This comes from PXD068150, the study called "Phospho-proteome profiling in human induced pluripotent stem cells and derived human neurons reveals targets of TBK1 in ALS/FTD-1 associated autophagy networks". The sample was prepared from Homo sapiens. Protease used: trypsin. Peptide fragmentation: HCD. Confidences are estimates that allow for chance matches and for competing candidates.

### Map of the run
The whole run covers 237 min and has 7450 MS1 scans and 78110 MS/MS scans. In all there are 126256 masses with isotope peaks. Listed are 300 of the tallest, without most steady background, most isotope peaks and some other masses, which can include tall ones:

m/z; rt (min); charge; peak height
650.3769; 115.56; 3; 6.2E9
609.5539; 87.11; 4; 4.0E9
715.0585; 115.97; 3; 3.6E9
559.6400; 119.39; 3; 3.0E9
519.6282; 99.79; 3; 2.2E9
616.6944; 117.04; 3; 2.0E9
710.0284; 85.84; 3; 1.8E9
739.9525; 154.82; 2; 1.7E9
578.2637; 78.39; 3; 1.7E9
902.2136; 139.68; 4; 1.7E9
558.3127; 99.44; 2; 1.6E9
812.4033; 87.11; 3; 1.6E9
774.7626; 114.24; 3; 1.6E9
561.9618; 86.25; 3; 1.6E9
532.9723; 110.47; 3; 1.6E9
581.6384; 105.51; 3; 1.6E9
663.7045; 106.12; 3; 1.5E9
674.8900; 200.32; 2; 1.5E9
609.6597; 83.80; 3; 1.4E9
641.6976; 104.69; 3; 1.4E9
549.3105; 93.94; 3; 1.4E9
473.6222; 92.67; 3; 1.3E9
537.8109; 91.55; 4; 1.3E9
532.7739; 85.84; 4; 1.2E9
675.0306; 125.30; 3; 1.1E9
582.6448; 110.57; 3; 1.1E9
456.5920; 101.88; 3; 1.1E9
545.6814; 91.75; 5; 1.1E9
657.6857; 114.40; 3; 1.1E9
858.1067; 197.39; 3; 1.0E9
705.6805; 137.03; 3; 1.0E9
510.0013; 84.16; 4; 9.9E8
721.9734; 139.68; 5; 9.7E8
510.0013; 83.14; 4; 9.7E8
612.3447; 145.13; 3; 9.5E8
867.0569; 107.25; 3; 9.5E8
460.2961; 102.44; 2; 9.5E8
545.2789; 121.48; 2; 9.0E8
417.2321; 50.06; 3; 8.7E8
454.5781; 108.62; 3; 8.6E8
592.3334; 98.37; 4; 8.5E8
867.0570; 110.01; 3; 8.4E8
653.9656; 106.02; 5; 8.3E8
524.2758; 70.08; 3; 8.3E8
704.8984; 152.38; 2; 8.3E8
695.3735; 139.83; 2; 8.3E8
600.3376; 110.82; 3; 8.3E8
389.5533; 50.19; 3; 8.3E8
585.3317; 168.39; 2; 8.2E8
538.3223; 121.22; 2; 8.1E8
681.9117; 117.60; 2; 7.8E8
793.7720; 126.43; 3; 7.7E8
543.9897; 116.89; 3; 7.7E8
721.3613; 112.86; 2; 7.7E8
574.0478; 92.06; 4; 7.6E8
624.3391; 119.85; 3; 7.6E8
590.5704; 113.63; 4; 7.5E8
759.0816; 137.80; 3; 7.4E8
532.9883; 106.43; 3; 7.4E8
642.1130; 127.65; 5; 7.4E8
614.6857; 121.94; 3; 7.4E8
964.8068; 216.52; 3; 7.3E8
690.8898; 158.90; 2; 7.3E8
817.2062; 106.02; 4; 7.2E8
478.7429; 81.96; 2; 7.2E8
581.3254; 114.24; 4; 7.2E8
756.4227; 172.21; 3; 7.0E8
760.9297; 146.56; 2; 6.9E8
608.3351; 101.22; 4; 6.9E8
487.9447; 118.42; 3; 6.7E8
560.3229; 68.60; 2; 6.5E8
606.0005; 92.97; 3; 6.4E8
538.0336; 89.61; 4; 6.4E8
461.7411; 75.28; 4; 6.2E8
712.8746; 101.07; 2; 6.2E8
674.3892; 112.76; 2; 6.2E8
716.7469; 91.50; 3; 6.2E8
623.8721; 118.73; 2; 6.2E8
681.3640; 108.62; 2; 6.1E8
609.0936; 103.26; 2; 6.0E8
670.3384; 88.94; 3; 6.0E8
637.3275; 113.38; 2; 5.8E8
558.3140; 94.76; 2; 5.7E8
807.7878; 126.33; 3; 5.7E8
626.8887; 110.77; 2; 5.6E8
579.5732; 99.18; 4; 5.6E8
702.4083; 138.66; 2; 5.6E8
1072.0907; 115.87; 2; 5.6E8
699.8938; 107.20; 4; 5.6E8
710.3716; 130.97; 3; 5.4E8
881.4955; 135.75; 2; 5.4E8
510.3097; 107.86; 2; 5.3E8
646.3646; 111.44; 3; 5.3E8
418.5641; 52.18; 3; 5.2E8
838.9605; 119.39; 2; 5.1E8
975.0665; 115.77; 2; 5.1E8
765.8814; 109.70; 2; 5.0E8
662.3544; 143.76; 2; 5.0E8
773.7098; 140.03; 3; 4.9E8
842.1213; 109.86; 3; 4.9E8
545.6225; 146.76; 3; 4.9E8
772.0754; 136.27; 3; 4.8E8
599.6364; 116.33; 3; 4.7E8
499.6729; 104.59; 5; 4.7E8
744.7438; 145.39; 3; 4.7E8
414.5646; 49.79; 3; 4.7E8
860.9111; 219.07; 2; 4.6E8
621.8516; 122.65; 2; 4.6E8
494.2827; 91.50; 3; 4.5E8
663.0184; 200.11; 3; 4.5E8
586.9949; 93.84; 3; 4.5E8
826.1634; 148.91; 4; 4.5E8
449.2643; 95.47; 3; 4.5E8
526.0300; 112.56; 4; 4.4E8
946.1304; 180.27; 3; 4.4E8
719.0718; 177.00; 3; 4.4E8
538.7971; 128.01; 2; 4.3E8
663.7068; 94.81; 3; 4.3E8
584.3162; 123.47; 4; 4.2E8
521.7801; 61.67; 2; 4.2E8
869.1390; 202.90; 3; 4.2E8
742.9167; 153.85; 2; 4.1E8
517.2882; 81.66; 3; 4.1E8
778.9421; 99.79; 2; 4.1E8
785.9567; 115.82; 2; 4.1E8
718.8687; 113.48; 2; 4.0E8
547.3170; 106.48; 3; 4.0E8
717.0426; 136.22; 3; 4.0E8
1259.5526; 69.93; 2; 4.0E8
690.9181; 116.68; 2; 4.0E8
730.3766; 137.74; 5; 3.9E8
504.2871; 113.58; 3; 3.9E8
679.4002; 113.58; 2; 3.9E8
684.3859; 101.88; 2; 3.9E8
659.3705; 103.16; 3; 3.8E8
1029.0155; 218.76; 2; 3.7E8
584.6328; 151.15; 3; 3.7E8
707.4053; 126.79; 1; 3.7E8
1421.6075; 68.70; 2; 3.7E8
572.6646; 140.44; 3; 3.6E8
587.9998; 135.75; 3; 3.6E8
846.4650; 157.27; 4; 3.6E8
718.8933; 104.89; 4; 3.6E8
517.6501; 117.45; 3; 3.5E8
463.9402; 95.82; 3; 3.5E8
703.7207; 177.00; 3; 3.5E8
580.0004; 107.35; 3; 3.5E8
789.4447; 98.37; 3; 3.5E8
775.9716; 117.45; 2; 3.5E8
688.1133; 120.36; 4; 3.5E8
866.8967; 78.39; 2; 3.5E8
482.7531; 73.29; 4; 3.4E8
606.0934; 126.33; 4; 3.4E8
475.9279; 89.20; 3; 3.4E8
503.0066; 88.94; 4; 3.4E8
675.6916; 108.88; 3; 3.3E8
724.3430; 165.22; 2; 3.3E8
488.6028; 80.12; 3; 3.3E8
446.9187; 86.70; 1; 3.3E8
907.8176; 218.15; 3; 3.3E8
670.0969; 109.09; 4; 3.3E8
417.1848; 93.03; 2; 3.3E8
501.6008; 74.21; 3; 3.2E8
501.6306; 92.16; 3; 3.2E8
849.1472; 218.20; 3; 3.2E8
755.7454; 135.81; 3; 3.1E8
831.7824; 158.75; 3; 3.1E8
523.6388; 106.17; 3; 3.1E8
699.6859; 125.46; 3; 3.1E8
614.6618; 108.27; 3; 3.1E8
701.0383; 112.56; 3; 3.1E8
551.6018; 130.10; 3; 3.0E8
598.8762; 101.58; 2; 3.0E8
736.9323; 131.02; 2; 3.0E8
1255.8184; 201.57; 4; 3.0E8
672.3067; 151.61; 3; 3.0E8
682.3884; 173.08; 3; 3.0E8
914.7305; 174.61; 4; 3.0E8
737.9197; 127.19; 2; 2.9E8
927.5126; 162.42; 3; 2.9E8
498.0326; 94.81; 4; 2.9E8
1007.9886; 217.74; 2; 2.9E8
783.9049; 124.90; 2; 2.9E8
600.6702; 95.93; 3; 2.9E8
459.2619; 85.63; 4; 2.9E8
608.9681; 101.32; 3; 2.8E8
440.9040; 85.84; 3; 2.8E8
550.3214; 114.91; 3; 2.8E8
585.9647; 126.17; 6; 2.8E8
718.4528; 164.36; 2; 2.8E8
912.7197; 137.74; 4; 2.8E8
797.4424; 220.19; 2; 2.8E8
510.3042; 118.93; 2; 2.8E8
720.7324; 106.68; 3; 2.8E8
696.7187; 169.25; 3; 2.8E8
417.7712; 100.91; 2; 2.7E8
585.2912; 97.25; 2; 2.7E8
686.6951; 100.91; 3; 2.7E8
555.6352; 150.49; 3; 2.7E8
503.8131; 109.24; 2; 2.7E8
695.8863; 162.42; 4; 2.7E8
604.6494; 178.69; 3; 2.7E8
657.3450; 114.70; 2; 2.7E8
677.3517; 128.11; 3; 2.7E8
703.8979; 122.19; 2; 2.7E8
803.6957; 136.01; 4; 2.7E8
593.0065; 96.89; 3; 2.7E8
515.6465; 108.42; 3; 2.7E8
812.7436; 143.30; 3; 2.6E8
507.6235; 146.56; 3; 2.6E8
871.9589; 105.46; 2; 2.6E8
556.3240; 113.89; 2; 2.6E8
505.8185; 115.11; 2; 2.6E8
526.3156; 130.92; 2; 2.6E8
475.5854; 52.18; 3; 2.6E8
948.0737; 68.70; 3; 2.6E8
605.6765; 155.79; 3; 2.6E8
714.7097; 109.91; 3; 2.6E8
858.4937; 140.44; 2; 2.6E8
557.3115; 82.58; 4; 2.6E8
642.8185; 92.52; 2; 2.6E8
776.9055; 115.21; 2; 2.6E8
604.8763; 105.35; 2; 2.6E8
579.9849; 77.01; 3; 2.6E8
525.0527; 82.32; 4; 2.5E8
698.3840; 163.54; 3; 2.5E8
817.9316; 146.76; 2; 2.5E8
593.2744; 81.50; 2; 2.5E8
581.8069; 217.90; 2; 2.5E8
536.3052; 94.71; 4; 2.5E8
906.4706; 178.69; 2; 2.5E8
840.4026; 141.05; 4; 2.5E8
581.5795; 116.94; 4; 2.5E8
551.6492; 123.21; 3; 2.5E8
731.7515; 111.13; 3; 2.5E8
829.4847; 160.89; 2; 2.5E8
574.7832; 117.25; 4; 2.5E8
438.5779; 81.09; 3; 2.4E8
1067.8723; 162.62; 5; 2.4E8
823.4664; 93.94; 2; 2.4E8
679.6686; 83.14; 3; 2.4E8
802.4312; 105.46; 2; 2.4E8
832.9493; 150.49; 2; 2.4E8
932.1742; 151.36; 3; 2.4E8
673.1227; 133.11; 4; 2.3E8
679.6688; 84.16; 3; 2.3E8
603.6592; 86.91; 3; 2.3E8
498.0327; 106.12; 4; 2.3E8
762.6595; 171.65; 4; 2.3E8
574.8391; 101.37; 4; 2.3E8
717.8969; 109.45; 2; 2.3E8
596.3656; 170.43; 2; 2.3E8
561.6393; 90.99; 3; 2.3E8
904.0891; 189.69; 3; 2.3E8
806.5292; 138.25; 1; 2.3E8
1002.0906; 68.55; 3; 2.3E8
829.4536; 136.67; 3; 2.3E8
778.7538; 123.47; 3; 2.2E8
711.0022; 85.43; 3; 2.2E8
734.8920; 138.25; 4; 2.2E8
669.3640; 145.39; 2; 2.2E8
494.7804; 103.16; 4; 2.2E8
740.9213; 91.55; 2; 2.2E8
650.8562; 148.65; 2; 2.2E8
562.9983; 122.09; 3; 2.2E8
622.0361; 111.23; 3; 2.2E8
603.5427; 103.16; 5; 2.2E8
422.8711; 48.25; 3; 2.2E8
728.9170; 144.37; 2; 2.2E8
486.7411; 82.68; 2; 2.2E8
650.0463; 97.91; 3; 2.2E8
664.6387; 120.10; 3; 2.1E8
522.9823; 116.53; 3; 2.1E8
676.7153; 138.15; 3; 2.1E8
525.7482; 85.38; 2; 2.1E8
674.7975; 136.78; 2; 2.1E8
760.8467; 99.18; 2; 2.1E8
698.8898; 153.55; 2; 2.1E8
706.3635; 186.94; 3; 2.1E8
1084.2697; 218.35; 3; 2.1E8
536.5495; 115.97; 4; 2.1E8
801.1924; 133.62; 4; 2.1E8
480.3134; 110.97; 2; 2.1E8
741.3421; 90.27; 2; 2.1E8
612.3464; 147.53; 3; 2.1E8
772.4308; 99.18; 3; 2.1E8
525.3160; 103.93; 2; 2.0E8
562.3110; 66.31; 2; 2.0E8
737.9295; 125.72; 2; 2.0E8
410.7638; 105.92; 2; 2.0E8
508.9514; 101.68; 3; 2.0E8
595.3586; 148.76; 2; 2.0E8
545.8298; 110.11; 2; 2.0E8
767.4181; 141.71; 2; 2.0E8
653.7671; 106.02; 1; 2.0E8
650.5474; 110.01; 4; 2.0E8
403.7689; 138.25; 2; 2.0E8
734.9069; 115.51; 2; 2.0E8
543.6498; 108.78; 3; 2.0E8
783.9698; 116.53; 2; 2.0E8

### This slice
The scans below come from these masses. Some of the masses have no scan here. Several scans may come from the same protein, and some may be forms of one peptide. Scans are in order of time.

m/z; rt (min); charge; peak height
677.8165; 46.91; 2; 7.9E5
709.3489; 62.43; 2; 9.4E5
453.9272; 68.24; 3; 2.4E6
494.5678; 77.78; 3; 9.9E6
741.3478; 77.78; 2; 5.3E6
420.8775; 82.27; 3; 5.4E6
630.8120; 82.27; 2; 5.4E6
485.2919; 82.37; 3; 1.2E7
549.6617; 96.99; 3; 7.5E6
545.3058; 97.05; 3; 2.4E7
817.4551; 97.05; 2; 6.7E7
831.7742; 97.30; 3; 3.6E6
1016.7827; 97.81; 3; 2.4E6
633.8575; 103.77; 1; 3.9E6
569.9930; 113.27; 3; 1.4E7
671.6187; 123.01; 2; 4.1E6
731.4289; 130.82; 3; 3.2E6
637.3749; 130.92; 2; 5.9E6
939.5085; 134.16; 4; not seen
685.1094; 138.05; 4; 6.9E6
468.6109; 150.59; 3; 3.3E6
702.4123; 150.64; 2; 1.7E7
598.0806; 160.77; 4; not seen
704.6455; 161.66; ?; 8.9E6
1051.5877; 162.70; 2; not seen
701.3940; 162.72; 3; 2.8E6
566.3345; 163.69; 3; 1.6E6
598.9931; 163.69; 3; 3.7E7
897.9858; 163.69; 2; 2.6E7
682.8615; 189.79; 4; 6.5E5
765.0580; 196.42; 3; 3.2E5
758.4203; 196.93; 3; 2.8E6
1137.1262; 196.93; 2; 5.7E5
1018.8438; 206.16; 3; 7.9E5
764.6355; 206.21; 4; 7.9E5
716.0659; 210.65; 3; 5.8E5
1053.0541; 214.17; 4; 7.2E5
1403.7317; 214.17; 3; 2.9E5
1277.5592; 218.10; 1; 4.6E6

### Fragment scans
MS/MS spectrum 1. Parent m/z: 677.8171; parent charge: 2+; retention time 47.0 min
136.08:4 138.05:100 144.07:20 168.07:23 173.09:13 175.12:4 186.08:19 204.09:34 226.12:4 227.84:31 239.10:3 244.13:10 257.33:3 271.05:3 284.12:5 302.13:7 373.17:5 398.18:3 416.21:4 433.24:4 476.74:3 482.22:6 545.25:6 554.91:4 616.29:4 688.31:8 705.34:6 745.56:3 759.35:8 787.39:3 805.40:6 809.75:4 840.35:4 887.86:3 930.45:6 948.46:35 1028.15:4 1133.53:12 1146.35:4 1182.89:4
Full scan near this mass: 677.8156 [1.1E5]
Proposed sequence: none found

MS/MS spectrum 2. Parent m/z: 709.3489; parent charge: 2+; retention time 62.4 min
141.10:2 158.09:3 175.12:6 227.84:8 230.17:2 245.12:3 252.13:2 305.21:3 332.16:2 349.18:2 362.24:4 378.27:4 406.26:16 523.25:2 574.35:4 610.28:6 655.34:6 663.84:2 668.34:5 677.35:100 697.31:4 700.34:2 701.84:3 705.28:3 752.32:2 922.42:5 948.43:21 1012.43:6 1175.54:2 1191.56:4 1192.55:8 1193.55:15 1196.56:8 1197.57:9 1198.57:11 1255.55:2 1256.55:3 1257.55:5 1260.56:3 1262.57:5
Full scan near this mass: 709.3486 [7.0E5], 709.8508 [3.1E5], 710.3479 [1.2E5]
Proposed sequence: (tmtpro)-TPAM(ox)SSSSSSR
Confidence: 99%
Annotated peaks:
ion	m/z
y1-NH3	158.09
y1	175.12
y2-NH3	245.12
tag ion	305.21
y3-NH3	332.16
y3	349.18
a1	378.27
b1	406.26
y5	523.25
b3	574.35
y6	610.28
parent-CH4SO 2+	677.35
y7	697.31
parent-H2O 2+	700.34
y10-CH4SO	948.43
y10	1012.43

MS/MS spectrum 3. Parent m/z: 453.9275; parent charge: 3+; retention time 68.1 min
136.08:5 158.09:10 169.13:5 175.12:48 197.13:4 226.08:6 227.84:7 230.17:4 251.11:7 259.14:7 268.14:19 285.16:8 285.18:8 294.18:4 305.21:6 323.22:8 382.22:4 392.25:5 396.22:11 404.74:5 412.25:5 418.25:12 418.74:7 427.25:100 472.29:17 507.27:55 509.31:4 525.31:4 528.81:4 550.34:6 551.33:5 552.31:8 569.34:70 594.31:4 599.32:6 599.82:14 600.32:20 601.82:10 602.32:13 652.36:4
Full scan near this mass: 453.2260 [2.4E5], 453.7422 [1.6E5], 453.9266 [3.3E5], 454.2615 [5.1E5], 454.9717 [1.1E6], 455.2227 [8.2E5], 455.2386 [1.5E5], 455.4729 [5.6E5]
Proposed sequence: (tmtpro)-SDQRPPVTR
Confidence: 99%
Annotated peaks:
ion	m/z
y1-NH3	158.09
int PV-CO	169.13
y1	175.12
int PV	197.13
y2-NH3	259.14
int QR	285.16
y5 2+	285.18
int PPV	294.18
tag ion	305.21
b1	392.25
b4 2+	396.22
y7-H2O 2+	418.25
y7-NH3 2+	418.74
y7 2+	427.25
y4	472.29
b2	507.27
y5-H2O	551.33
y5-NH3	552.31
y5	569.34

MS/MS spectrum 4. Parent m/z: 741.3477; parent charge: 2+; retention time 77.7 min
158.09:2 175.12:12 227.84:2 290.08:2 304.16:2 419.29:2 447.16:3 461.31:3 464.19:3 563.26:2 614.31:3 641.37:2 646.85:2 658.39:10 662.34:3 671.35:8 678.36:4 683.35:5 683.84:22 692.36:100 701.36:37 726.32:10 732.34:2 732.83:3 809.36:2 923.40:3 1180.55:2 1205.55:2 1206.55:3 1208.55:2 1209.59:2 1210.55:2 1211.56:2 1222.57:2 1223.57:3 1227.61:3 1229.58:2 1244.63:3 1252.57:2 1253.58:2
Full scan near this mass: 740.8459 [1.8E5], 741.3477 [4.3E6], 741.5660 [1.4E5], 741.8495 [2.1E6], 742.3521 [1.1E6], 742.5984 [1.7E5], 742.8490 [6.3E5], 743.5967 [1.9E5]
Proposed sequence: (tmtpro)-RNT(ph)YVC(cam)ER
Confidence: 99%
Annotated peaks:
ion	m/z
y1-NH3	158.09
y1	175.12
int C(cam)E	290.08
y2	304.16
y3-NH3	447.16
b1	461.31
y3	464.19
y4	563.26
b3-H3PO4	658.39
parent-H3PO4 2+	692.36
y5	726.32
parent-H2O 2+	732.34
parent-NH3 2+	732.83
y6-H3PO4	809.36
y7-H3PO4	923.40
b7-H3PO4	1209.59

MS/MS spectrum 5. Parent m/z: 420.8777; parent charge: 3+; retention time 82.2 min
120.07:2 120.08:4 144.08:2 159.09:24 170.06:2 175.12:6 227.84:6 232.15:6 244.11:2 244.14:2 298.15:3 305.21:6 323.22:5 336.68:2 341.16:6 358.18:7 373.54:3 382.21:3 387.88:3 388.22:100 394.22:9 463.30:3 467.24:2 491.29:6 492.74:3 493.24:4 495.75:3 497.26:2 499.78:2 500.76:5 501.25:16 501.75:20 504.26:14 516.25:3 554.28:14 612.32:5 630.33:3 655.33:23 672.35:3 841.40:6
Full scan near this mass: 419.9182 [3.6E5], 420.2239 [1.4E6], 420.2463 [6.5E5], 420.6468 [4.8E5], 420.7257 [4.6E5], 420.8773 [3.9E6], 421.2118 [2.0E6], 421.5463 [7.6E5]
Proposed sequence: (tmtpro)-WTGRNS(ph)R
Confidence: 95%
Annotated peaks:
ion	m/z
imm(W)	159.09
y1	175.12
y2-H3PO4	244.14
tag ion	305.21
y6-H3PO4 2+	336.68
y3-H3PO4	358.18
parent-H3PO4 3+	388.22
a1	463.30
b1	491.29
y6-H3PO4	672.35

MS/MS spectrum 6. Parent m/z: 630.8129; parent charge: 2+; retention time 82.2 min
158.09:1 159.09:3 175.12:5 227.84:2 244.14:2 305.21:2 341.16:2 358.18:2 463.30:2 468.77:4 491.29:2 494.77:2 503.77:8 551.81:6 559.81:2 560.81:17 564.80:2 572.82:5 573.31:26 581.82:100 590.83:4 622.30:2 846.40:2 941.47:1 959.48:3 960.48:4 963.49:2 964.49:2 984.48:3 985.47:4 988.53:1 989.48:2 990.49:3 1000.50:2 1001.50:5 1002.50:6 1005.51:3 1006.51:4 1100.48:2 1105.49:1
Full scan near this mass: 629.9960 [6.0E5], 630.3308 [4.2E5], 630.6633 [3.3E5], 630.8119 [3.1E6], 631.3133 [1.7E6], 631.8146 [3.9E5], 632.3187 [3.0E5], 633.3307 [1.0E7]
Proposed sequence: (tmtpro)-WTGRNS(ph)R
Confidence: 98%
Annotated peaks:
ion	m/z
y1-NH3	158.09
imm(W)	159.09
y1	175.12
y2-H3PO4	244.14
tag ion	305.21
y3-H3PO4	358.18
a1	463.30
b1	491.29
b6-H3PO4 2+	494.77
parent-H3PO4 2+	581.82
parent-NH3 2+	622.30
b6-H3PO4	988.53

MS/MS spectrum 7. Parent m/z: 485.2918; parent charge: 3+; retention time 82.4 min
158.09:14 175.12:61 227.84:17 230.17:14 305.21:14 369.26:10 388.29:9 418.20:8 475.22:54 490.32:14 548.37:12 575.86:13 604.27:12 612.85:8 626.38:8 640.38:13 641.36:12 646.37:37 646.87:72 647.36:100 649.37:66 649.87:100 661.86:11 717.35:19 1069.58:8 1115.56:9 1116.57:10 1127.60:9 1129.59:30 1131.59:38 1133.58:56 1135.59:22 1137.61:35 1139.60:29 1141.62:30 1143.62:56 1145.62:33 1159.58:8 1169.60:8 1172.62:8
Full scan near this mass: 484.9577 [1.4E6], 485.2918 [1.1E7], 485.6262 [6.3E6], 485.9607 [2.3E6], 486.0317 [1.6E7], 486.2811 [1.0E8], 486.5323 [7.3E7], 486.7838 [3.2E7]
Proposed sequence: (tmtpro)-K(tmtpro)LEGGGER
Confidence: 99%
Annotated peaks:
ion	m/z
y1-NH3	158.09
y1	175.12
tag ion	305.21
b1 2+	369.26
y4	418.20
y5	475.22
b3 2+	490.32
b6 2+	575.86
y6	604.27
b7 2+	640.38
y7	717.35

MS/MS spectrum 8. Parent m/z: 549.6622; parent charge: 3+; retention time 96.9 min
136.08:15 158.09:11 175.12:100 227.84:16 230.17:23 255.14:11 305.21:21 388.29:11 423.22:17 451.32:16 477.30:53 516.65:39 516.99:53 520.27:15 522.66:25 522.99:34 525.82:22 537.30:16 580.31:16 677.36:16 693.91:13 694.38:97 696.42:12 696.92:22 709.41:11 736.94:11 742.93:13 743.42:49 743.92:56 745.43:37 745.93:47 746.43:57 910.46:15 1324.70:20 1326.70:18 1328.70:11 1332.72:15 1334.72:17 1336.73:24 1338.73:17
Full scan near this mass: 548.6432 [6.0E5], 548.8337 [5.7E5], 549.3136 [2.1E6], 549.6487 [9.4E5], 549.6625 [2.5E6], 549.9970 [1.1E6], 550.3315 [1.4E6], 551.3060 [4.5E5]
Proposed sequence: (tmtpro)-K(tmtpro)SEPPPLDR
Confidence: 99%
Annotated peaks:
ion	m/z
y1-NH3	158.09
y1	175.12
tag ion	305.21
int PPLD	423.22
b3 2+	477.30
int PPPLD	520.27
b4 2+	525.82
y5-NH3	580.31
y6-NH3	677.36
y6	694.38
b8 2+	736.94
y8	910.46

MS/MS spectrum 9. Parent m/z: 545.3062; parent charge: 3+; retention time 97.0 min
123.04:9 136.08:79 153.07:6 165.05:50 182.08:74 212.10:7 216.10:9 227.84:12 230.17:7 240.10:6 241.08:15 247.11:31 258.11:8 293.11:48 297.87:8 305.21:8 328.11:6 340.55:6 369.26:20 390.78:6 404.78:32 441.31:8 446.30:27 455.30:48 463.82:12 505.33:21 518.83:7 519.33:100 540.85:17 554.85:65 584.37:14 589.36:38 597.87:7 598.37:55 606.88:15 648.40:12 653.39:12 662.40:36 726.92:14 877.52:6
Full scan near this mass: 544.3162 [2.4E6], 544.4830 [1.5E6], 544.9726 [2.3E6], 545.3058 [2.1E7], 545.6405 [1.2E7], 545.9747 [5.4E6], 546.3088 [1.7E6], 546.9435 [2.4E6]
Proposed sequence: (tmtpro)-K(tmtpro)ATQASQEY
Confidence: 99%
Annotated peaks:
ion	m/z
imm(Y)	136.08
y1	182.08
int SQ	216.10
int QE-H2O	240.10
int QE	258.11
y2-H2O	293.11
tag ion	305.21
b1 2+	369.26
b2 2+	404.78
b3-H2O 2+	446.30
b3 2+	455.30
b4 2+	519.33
b5 2+	554.85
b6-H2O 2+	589.36
b6 2+	598.37
b7-H2O 2+	653.39
b7 2+	662.40
b8 2+	726.92

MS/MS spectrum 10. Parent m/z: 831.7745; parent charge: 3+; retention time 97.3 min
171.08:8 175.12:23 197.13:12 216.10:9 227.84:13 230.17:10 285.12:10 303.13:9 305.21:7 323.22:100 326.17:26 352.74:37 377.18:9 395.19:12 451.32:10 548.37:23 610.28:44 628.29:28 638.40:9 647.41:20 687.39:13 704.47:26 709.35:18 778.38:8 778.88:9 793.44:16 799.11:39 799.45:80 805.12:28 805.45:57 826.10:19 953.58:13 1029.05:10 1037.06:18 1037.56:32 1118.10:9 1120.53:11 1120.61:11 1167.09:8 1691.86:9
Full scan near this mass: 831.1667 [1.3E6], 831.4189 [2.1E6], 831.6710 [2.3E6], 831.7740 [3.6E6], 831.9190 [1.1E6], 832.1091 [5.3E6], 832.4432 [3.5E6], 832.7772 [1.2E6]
Proposed sequence: not identified

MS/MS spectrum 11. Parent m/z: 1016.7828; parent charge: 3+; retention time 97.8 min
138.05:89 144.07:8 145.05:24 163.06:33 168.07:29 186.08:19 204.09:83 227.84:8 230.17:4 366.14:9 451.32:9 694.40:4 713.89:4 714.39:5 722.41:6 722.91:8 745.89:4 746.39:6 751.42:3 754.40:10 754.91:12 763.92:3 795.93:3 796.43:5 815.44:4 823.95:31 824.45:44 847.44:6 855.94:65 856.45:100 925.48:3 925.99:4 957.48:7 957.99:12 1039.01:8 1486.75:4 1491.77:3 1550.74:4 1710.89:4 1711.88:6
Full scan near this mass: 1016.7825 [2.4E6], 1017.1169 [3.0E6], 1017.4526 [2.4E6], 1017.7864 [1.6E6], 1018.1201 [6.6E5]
Proposed sequence: (tmtpro)-N(HexNAc2Hex7)FTM(ox)NEK(tmtpro)
Confidence: 90%
Annotated peaks:
ion	m/z
HexNAc fragment	138.05
HexNAc fragment	144.07
HexNAc-2H2O	168.07
HexNAc-H2O	186.08
HexNAc	204.09
HexHexNAc	366.14
y1	451.32
y3	694.40
Y0 2+	754.40
Y0 2+ iso1	754.91
Y1 2+	855.94
Y1 2+ iso1	856.45
Y2 2+	957.48
Y2 2+ iso1	957.99
Y1	1710.89
Y1 iso1	1711.88

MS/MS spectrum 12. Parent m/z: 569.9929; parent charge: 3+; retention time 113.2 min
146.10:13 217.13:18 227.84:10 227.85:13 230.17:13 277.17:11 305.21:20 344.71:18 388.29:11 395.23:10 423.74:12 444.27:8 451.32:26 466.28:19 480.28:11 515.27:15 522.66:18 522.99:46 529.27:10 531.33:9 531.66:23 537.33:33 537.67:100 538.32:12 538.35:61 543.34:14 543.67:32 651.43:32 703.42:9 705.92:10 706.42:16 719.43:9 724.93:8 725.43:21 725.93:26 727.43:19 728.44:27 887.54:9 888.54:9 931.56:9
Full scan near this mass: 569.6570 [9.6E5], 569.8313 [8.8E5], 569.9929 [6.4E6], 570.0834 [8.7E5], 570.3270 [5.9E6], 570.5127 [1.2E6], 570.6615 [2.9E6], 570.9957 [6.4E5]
Proposed sequence: (tmtpro)-RGTS(ph)TGIISK(tmtpro)
Confidence: 75%
Close rivals: (tmtpro)-RGT(ph)STGIISK(tmtpro) [10%]; (tmtpro)-RGTST(ph)GIISK(tmtpro) [10%]
Annotated peaks (top candidate):
ion	m/z
tag ion	305.21
b4-H3PO4 2+	344.71
b5-H3PO4 2+	395.23
b6-H3PO4 2+	423.74
y1	451.32
b7-H3PO4 2+	480.28
b7 2+	529.27
parent-H3PO4 3+	537.33
y2	538.35
y3	651.43

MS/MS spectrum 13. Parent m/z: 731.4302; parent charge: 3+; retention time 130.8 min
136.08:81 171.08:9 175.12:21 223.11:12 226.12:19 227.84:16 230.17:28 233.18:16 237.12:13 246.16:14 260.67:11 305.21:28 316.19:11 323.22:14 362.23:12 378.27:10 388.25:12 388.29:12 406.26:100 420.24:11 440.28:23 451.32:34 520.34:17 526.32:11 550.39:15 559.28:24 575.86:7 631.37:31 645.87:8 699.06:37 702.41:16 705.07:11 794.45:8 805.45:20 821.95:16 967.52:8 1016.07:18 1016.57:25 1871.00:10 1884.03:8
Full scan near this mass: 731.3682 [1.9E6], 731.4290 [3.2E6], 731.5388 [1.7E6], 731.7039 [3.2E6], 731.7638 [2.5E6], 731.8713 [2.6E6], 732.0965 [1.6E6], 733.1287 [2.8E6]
Proposed sequence: (tmtpro)-AGK(tmtpro)GEVTFEDVK(tmtpro)
Confidence: 90%
Annotated peaks:
ion	m/z
tag ion	305.21
y1	451.32
b5 2+	526.32
y2	550.39
b6 2+	575.86
y4	794.45
b10 2+	821.95

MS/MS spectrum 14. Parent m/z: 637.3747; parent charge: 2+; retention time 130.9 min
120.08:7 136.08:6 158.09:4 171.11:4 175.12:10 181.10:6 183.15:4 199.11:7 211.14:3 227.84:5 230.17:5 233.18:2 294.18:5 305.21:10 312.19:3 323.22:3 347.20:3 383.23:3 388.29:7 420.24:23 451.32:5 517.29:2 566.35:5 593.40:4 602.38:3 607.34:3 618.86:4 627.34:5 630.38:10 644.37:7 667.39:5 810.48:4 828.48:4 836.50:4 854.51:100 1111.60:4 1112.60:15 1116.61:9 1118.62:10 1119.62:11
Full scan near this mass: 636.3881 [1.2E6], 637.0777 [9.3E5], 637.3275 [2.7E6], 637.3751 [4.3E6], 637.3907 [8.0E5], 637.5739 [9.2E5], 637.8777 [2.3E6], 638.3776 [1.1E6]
Proposed sequence: (tmtpro)-DPLPTIASR
Confidence: 99%
Annotated peaks:
ion	m/z
y1-NH3	158.09
int PT-CO	171.11
y1	175.12
int PT-H2O	181.10
int PL-CO	183.15
int PT	199.11
int PL	211.14
int LPT-H2O	294.18
tag ion	305.21
int LPT	312.19
int PTIA	383.23
b1	420.24
b2	517.29
a3	602.38
y6-NH3	627.34
b3	630.38
y6	644.37
b5	828.48
y8-H2O	836.50
y8	854.51

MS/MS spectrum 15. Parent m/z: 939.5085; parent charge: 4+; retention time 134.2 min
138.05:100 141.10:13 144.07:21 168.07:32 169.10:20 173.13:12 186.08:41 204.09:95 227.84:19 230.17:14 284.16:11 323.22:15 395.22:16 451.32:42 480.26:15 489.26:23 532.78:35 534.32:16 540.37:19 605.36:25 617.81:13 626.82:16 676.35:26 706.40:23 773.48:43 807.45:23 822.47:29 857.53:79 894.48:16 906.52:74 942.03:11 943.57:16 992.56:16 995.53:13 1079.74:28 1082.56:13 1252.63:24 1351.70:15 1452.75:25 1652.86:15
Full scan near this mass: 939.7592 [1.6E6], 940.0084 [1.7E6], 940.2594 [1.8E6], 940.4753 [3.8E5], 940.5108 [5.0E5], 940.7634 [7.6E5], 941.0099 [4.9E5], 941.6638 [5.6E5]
Proposed sequence: not identified

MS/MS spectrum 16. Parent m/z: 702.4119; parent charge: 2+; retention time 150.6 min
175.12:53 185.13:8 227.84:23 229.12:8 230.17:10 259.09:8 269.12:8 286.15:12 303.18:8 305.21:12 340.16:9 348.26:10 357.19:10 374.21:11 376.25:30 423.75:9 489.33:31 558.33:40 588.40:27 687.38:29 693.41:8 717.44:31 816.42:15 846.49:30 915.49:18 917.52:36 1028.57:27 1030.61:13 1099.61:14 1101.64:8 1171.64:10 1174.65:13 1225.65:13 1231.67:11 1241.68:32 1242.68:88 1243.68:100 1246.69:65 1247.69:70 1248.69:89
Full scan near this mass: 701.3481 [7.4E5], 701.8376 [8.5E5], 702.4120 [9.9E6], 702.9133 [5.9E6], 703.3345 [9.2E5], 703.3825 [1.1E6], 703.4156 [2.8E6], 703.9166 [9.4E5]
Proposed sequence: (tmtpro)-ALVEEALAQR
Confidence: 99%
Annotated peaks:
ion	m/z
y1	175.12
int AL	185.13
int VE	229.12
int EE	259.09
y2-NH3	286.15
y2	303.18
tag ion	305.21
a1	348.26
y3-NH3	357.19
y3	374.21
b1	376.25
b2	489.33
y5	558.33
b3	588.40
y6	687.38
parent-H2O 2+	693.41
b4	717.44
y7	816.42
b5	846.49
y8	915.49
b6	917.52
y9	1028.57
b7	1030.61
b8	1101.64

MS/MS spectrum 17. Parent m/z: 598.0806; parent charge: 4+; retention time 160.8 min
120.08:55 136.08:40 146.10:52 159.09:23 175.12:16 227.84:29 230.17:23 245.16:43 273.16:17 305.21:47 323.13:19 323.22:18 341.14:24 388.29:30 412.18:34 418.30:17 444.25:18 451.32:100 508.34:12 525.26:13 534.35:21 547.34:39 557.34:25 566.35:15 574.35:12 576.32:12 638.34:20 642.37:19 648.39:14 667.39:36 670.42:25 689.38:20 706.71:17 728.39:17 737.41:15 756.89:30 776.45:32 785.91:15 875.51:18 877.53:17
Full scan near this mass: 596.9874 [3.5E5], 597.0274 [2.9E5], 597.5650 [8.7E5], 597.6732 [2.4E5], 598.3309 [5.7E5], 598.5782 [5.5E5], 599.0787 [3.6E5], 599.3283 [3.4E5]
Proposed sequence: (tmtpro)-LETQVWEAHNPLTDK(tmtpro)
Confidence: 99%
Annotated peaks:
ion	m/z
imm(W)	159.09
tag ion	305.21
b1	418.30
y1	451.32
b2	547.34
y2	566.35
b3	648.39
y3	667.39
b10 2+	756.89
b4	776.45
b5	875.51
y5	877.53

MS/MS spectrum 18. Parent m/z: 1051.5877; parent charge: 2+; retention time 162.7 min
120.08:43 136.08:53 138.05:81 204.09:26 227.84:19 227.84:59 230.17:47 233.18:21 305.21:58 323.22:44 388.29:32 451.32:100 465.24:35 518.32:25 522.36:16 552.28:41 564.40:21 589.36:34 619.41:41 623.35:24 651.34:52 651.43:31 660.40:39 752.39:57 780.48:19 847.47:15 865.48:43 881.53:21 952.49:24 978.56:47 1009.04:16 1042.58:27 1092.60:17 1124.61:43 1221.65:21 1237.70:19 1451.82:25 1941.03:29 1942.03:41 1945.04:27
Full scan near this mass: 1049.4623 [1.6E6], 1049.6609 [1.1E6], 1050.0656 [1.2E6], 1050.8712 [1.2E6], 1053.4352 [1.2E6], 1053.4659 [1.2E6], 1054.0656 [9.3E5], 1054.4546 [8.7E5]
Proposed sequence: (tmtpro)-C(cam)SVTLLNETESLK(tmtpro)
Confidence: 99%
Annotated peaks:
ion	m/z
tag ion	305.21
y1	451.32
b1	465.24
b2	552.28
y2	564.40
a3	623.35
b3	651.34
y3	651.43
b4	752.39
y4	780.48
b5-H2O	847.47
b5	865.48
y5	881.53
b6	978.56
parent-H2O 2+	1042.58
b7	1092.60
y7	1124.61
b8	1221.65
y8	1237.70
y10	1451.82

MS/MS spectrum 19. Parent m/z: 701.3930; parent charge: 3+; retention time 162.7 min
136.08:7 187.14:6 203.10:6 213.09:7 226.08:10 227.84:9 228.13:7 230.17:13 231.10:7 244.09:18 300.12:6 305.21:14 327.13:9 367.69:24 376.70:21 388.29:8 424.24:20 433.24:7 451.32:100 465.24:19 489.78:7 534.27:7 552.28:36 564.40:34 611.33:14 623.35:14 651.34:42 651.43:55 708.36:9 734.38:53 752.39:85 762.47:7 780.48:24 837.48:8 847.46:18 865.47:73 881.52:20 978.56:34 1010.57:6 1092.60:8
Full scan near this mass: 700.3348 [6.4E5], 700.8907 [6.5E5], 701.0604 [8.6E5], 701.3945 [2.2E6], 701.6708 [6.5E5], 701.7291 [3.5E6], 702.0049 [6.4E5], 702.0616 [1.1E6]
The same neutral mass as scan 18, at another charge and at about the same time. The peaks in common include scan 18's b5, b6, b7, y1, y2, y3, y4 and y5.
Proposed sequence: (tmtpro)-C(cam)SVTLLNETESLK(tmtpro)
Confidence: 99%
Annotated peaks:
ion	m/z
int ET-CO	203.10
int ET-H2O	213.09
int NE-H2O	226.08
int LN	228.13
int ET	231.10
int NE	244.09
tag ion	305.21
y1	451.32
b1	465.24
b2-H2O	534.27
b2	552.28
y2	564.40
a3	623.35
b3	651.34
y3	651.43
b4-H2O	734.38
b4	752.39
y4-H2O	762.47
y4	780.48
a5	837.48
b5-H2O	847.46
b5	865.47
y5	881.52
b6	978.56
y6	1010.57
b7	1092.60

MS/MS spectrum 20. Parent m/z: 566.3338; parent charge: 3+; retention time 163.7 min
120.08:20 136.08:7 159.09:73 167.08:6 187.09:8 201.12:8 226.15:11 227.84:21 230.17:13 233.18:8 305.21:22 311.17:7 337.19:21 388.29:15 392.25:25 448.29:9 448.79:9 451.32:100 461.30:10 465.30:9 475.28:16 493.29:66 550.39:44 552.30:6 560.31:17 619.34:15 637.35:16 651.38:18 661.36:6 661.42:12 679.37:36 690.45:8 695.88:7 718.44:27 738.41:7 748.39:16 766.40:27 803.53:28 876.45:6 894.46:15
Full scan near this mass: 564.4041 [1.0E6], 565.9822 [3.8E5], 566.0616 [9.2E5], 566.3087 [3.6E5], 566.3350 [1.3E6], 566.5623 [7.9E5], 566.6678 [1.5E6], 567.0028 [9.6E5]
Proposed sequence: (tmtpro)-STWSQLS(-h2o)AVK(tmtpro)
Confidence: 85%
Annotated peaks:
ion	m/z
imm(W)	159.09
tag ion	305.21
int QLS(-h2o)	311.17
b1	392.25
y1	451.32
a2	465.30
b2-H2O	475.28
b2	493.29
y2	550.39
a3	651.38
b3-H2O	661.36
b3	679.37
y4	690.45
a4	738.41
b4-H2O	748.39
b4	766.40
y5	803.53
b5-H2O	876.45
b5	894.46

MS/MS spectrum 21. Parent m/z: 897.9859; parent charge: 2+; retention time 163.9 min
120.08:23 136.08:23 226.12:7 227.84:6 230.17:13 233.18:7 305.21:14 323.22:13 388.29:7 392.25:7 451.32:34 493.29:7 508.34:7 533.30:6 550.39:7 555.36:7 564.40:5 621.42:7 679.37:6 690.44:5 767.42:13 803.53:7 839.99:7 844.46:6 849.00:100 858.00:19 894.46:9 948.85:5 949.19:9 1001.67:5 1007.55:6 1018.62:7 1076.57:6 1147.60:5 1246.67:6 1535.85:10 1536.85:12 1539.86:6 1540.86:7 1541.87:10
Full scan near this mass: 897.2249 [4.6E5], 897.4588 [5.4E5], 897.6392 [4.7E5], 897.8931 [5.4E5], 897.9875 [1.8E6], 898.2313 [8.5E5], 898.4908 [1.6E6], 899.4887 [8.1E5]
Relative to scan 20, this peptide measures about 97.98 Da heavier. The peaks in common include scan 20's b1, b2, b3, b5, y1 and y2.
Proposed sequence: (tmtpro)-STWSQLS(ph)AVK(tmtpro)
Confidence: 99%
Annotated peaks:
ion	m/z
tag ion	305.21
b1	392.25
y1	451.32
b2	493.29
y2	550.39
y3	621.42
b3	679.37
y4-H3PO4	690.44
y5-H3PO4	803.53
parent-H3PO4 2+	849.00
b5	894.46
b6	1007.55
y7-H3PO4	1018.62
b7-H3PO4	1076.57
b8-H3PO4	1147.60
b9-H3PO4	1246.67

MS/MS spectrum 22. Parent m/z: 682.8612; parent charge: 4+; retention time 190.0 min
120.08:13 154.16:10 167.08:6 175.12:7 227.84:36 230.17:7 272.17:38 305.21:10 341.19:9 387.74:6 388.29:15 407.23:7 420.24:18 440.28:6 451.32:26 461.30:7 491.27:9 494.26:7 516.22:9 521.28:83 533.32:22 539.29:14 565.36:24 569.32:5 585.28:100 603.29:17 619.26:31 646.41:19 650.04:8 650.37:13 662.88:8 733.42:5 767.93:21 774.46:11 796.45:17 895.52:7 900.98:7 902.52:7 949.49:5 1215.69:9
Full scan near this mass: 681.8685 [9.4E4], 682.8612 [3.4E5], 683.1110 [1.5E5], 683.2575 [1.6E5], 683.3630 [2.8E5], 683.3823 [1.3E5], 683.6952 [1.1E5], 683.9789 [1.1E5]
Proposed sequence: (tmtpro)-DILQQVVDHLS(ph)PVSTM(ox)NK(tmtpro)
Confidence: 80%
Close rivals: (tmtpro)-DILQQVVDHLSPVS(ph)TM(ox)NK(tmtpro) [15%]
Annotated peaks (top candidate):
ion	m/z
tag ion	305.21
y4 2+	407.23
b1	420.24
y1	451.32
y6-H2O 2+	491.27
b2	533.32
y2	565.36
b3	646.41
b10 2+	733.42
b11-H3PO4 2+	767.93
b4	774.46
b5	902.52
b14-H2O 2+	949.49
b8	1215.69

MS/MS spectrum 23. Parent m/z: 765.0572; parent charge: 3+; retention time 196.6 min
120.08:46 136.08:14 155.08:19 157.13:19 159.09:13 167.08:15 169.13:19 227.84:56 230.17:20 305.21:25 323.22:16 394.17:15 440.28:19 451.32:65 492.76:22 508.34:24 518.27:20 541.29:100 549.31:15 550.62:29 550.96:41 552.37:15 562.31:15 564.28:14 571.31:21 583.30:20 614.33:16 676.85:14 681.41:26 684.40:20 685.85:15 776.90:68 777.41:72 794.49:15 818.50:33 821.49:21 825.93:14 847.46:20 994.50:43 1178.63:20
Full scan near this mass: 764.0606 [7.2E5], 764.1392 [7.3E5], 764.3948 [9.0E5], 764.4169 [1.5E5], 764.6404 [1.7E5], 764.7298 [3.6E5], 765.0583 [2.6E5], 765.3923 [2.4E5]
Proposed sequence: (tmtpro)-EHLYHLESGLS(ph)PPVAIF
Confidence: 70%
Close rivals: (tmtpro)-EHLYHLES(ph)GLSPPVAIF [10%]
Annotated peaks (top candidate):
ion	m/z
imm(F)	120.08
imm(Y)	136.08
tag ion	305.21
b5 2+	492.76
b6 2+	549.31
b2	571.31
b9-H2O 2+	676.85
b3	684.40
b9 2+	685.85
b11-H3PO4 2+	776.90
b11-H3PO4 2+ iso1	777.41
b4	847.46

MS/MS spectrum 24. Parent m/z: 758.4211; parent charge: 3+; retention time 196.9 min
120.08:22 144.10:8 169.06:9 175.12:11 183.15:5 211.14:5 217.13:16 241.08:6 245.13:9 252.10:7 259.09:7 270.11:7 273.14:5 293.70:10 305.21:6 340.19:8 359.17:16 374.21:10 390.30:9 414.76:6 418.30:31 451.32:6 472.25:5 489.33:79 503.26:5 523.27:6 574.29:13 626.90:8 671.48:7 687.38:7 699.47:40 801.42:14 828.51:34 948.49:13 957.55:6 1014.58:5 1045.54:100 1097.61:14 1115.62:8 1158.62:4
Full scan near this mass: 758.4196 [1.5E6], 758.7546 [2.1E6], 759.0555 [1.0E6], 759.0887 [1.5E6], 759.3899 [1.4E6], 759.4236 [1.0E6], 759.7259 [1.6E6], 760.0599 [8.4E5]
Proposed sequence: (tmtpro)-IAPLEEGTLPFNLAEAQR
Confidence: 99%
Annotated peaks:
ion	m/z
imm(F)	120.08
y1	175.12
int PL-CO	183.15
int PL	211.14
int PF-CO	217.13
int EE-H2O	241.08
int PF	245.13
int EE	259.09
tag ion	305.21
int PLE	340.19
int PFN	359.17
y3	374.21
a1	390.30
b1	418.30
int LPFN	472.25
b2	489.33
y4	503.26
y9 2+	523.27
y5	574.29
a4	671.48
y6	687.38
b4	699.47
y7	801.42
b5	828.51
y8	948.49
b6	957.55
b7	1014.58
y9	1045.54
b8-H2O	1097.61
b8	1115.62
y10	1158.62

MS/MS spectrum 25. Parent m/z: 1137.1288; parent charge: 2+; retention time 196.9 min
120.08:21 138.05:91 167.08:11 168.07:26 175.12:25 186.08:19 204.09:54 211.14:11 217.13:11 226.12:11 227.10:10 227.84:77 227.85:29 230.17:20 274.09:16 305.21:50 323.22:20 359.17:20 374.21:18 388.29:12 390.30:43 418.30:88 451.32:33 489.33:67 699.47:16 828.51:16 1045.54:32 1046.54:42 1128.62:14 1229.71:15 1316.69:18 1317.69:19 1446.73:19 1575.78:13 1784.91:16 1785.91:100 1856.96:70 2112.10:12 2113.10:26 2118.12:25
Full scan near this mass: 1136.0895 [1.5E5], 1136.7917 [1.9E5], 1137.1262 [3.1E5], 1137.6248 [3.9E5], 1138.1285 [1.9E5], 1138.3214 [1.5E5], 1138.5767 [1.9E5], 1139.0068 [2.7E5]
The same neutral mass as scan 24, in a different charge state and at about the same time. Shared peaks include scan 24's b1, b2, b4, b5, y1, y3 and y9.
Proposed sequence: (tmtpro)-IAPLEEGTLPFNLAEAQR
Confidence: 90%
Annotated peaks:
ion	m/z
imm(F)	120.08
y1	175.12
tag ion	305.21
int PFN	359.17
y3	374.21
a1	390.30
b1	418.30
b2	489.33
b4	699.47
b5	828.51
y9	1045.54
y9 iso1	1046.54
parent-NH3 2+	1128.62
y12	1316.69
y12 iso1	1317.69
y16	1784.91

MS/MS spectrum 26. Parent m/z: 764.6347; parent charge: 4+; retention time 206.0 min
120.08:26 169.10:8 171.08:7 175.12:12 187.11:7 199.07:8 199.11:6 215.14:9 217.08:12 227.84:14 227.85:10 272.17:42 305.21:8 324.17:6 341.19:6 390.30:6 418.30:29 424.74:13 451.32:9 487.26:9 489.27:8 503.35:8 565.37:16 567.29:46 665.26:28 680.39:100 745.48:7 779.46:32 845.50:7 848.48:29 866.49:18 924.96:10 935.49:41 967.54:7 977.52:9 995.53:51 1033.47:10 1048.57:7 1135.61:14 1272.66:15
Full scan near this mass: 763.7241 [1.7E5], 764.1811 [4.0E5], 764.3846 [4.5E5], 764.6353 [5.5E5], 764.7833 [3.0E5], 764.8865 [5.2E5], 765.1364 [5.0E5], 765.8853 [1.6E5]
Proposed sequence: (tmtpro)-LFDVSEITSAAM(ox)VHSLPTAVPES(ph)PR isolated at M+1
Confidence: 99%
Annotated peaks:
ion	m/z
imm(F)	120.08
int VS-H2O	169.10
y1	175.12
int VS	187.11
int SE-H2O	199.07
int PT	199.11
int IT	215.14
int SE	217.08
y2	272.17
tag ion	305.21
int VHS	324.17
y3-H3PO4	341.19
a1	390.30
b1	418.30
b2	565.37
y5-H3PO4	567.29
y5	665.26
b3	680.39
b4	779.46
b5-H2O	848.48
b5	866.49
y18-H3PO4 2+	924.96
y9-H3PO4	935.49
a6	967.54
b6-H2O	977.52
b6	995.53
y9	1033.47
y10-H3PO4	1048.57
y11-H3PO4	1135.61
y12-H3PO4	1272.66

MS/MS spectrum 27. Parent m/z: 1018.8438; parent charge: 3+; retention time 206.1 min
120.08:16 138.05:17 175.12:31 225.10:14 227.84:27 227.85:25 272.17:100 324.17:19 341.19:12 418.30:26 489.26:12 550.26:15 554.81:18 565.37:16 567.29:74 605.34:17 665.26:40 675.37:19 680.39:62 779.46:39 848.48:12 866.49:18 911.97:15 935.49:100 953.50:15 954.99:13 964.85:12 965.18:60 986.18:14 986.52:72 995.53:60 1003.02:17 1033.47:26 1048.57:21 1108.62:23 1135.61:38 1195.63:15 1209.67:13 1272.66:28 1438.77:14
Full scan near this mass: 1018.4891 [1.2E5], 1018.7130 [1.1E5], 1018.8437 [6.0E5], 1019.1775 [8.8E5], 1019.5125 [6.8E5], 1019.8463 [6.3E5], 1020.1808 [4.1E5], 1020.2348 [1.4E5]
Proposed sequence: (tmtpro)-LFDVSEITSAAM(ox)VHSLPTAVPES(ph)PR
Confidence: 99%
Annotated peaks:
ion	m/z
imm(F)	120.08
y1	175.12
int HS	225.10
y2	272.17
int VHS	324.17
y3-H3PO4	341.19
b1	418.30
b2	565.37
y5-H3PO4	567.29
y5	665.26
b3	680.39
b4	779.46
b5-H2O	848.48
b5	866.49
y9-H3PO4	935.49
b15 2+	954.99
parent-H3PO4 3+	986.18
b6	995.53
y9	1033.47
y10-H3PO4	1048.57
b7	1108.62
y11-H3PO4	1135.61
b20 2+	1195.63
b8	1209.67
y12-H3PO4	1272.66
b11	1438.77

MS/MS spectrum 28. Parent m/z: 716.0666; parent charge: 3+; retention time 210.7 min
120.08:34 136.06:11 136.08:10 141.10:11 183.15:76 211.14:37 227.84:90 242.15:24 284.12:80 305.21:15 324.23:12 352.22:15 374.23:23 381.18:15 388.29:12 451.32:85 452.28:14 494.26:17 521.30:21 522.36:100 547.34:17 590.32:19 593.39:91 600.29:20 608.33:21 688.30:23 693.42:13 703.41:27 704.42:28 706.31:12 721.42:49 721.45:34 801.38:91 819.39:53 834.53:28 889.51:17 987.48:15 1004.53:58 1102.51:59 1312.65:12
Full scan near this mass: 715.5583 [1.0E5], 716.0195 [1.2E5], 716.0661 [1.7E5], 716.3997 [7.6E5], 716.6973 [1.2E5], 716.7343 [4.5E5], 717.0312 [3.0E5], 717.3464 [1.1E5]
Proposed sequence: (tmtpro)-S(ph)FSLPADPILQAAK(tmtpro)
Confidence: 99%
Annotated peaks:
ion	m/z
imm(F)	120.08
int LP-CO	183.15
int LP	211.14
int LQ	242.15
int PAD	284.12
tag ion	305.21
int PIL	324.23
int PADP	381.18
y1	451.32
int PILQ	452.28
int PADPI	494.26
b2-H3PO4	521.30
y2	522.36
y3	593.39
b3-H3PO4	608.33
b3-H2O	688.30
y4-NH3	704.42
b3	706.31
b4-H3PO4	721.42
y4	721.45
b4-H2O	801.38
b4	819.39
y5	834.53
b6-H3PO4	889.51
b6	987.48
b7-H3PO4	1004.53
b7	1102.51
b9	1312.65

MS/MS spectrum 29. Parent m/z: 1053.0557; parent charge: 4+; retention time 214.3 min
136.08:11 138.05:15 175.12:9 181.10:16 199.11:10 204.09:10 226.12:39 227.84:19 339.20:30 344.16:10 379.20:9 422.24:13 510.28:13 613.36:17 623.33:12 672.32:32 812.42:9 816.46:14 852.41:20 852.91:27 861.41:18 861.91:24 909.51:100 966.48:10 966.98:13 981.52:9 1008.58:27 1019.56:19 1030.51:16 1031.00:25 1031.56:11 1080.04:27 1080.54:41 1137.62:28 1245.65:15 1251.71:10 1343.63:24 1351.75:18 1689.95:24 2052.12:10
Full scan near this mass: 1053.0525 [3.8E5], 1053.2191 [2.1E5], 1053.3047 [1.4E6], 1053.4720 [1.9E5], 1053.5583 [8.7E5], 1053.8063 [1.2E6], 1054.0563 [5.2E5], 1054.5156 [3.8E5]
Proposed sequence: (tmtpro)-STFRGPS(ph)PEPPPSPLQVPTYPQLTLEVPQAPEVLR
Confidence: 85%
Annotated peaks:
ion	m/z
imm(Y)	136.08
y1	175.12
int PT-H2O	181.10
int PT	199.11
int PQ	226.12
int PLQ	339.20
int PPPS	379.20
b7-H3PO4 2+	510.28
y5	613.36
b9-H3PO4 2+	623.33
b9 2+	672.32
b13-H3PO4 2+	812.42
b13-H2O 2+	852.41
b13-H2O 2+ iso1	852.91
b13 2+	861.41
b13 2+ iso1	861.91
y8	909.51
b15 2+	966.48
b15 2+ iso1	966.98
b16-H3PO4 2+	981.52
y9	1008.58
b7-H3PO4	1019.56
b16 2+	1030.51
b16 2+ iso1	1031.00
b17 2+	1080.04
b17 2+ iso1	1080.54
y10	1137.62
b9-H3PO4	1245.65
b9	1343.63
y12	1351.75
y15	1689.95

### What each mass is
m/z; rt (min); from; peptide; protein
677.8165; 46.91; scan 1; unknown; -
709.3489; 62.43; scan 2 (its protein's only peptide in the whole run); (tmtpro)-TPAM(ox)SSSSSSR; TFE3 (rests on one peptide)
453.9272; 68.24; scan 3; (tmtpro)-SDQRPPVTR; INPP4A
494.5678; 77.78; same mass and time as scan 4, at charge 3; (tmtpro)-RNT(ph)YVC(cam)ER; MARK1
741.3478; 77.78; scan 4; (tmtpro)-RNT(ph)YVC(cam)ER; MARK1
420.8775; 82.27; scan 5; (tmtpro)-WTGRNS(ph)R; INPP4A
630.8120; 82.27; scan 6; (tmtpro)-WTGRNS(ph)R; INPP4A
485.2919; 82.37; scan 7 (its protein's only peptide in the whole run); (tmtpro)-K(tmtpro)LEGGGER; H1-10 (rests on one peptide)
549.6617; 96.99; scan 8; (tmtpro)-K(tmtpro)SEPPPLDR; MRPL37
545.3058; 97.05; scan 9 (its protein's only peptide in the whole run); (tmtpro)-K(tmtpro)ATQASQEY; H2AX (rests on one peptide)
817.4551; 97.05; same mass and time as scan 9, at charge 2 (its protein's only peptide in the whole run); (tmtpro)-K(tmtpro)ATQASQEY; H2AX (rests on one peptide)
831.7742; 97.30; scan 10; unknown; -
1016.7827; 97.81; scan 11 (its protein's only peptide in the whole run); (tmtpro)-N(HexNAc2Hex7)FTM(ox)NEK(tmtpro); GGH (rests on one peptide)
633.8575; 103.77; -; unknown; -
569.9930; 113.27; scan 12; (tmtpro)-RGTS(ph)TGIISK(tmtpro) (site uncertain); MARK1
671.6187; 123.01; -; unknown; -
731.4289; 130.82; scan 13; (tmtpro)-AGK(tmtpro)GEVTFEDVK(tmtpro); SLC25A13
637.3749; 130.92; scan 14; (tmtpro)-DPLPTIASR; MRPL37
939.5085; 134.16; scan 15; unknown; -
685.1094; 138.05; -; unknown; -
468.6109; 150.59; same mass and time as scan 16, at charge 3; (tmtpro)-ALVEEALAQR; MYG1
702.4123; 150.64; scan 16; (tmtpro)-ALVEEALAQR; MYG1
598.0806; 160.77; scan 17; (tmtpro)-LETQVWEAHNPLTDK(tmtpro); MTA1
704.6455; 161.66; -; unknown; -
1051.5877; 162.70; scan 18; (tmtpro)-C(cam)SVTLLNETESLK(tmtpro); MTA1
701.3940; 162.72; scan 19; (tmtpro)-C(cam)SVTLLNETESLK(tmtpro); MTA1
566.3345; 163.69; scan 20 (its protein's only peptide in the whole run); (tmtpro)-STWSQLS(-h2o)AVK(tmtpro); ARHGEF26 (rests on one peptide)
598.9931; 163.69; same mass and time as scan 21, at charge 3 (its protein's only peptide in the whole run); (tmtpro)-STWSQLS(ph)AVK(tmtpro); ARHGEF26 (rests on one peptide)
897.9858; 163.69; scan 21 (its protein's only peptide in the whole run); (tmtpro)-STWSQLS(ph)AVK(tmtpro); ARHGEF26 (rests on one peptide)
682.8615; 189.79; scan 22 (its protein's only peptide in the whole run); (tmtpro)-DILQQVVDHLS(ph)PVSTM(ox)NK(tmtpro) (site uncertain); DHX32 (rests on one peptide)
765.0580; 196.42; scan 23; (tmtpro)-EHLYHLESGLS(ph)PPVAIF (site uncertain); MYG1
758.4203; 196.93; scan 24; (tmtpro)-IAPLEEGTLPFNLAEAQR; SLC25A13
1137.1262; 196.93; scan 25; (tmtpro)-IAPLEEGTLPFNLAEAQR; SLC25A13
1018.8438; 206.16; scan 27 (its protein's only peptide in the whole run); (tmtpro)-LFDVSEITSAAM(ox)VHSLPTAVPES(ph)PR; LARP1B (rests on one peptide)
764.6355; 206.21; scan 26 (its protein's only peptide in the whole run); (tmtpro)-LFDVSEITSAAM(ox)VHSLPTAVPES(ph)PR isolated at M+1; LARP1B (rests on one peptide)
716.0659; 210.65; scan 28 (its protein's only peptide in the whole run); (tmtpro)-S(ph)FSLPADPILQAAK(tmtpro); PPP1R3G (rests on one peptide)
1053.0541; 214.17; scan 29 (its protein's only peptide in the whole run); (tmtpro)-STFRGPS(ph)PEPPPSPLQVPTYPQLTLEVPQAPEVLR; NCKAP5L (rests on one peptide)
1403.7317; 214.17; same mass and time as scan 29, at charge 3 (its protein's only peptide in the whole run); (tmtpro)-STFRGPS(ph)PEPPPSPLQVPTYPQLTLEVPQAPEVLR; NCKAP5L (rests on one peptide)
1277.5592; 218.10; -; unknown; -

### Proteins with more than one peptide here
- Scans 3, 5 and 6: 2 peptides of Inositol polyphosphate-4-phosphatase type I A (INPP4A, Q96PE3). These scans cover residues 177-185 and 509-515 of its 977 residues.
- Scans 4 and 12: 2 peptides of Serine/threonine-protein kinase MARK1 (MARK1, Q9P0L2). These scans cover residues 502-509 and 646-655 of its 795 residues.
- Scans 8 and 14: 2 peptides of Large ribosomal subunit protein mL37 (MRPL37, Q9BZE1). These scans cover residues 40-48 and 234-242 of its 423 residues.
- Scans 13, 24 and 25: 2 peptides of Electrogenic aspartate/glutamate antiporter SLC25A13, mitochondrial (SLC25A13, Q9UJS0). These scans cover residues 102-113 and 293-310 of its 675 residues.
- Scans 16 and 23: 2 peptides of MYG1 exonuclease (MYG1, Q9HB07). These scans cover residues 244-253 and 274-290 of its 376 residues.
- Scans 17, 18 and 19: 2 peptides of Metastasis-associated protein MTA1 (MTA1, Q13330). These scans cover residues 126-138 and 194-208 of its 715 residues.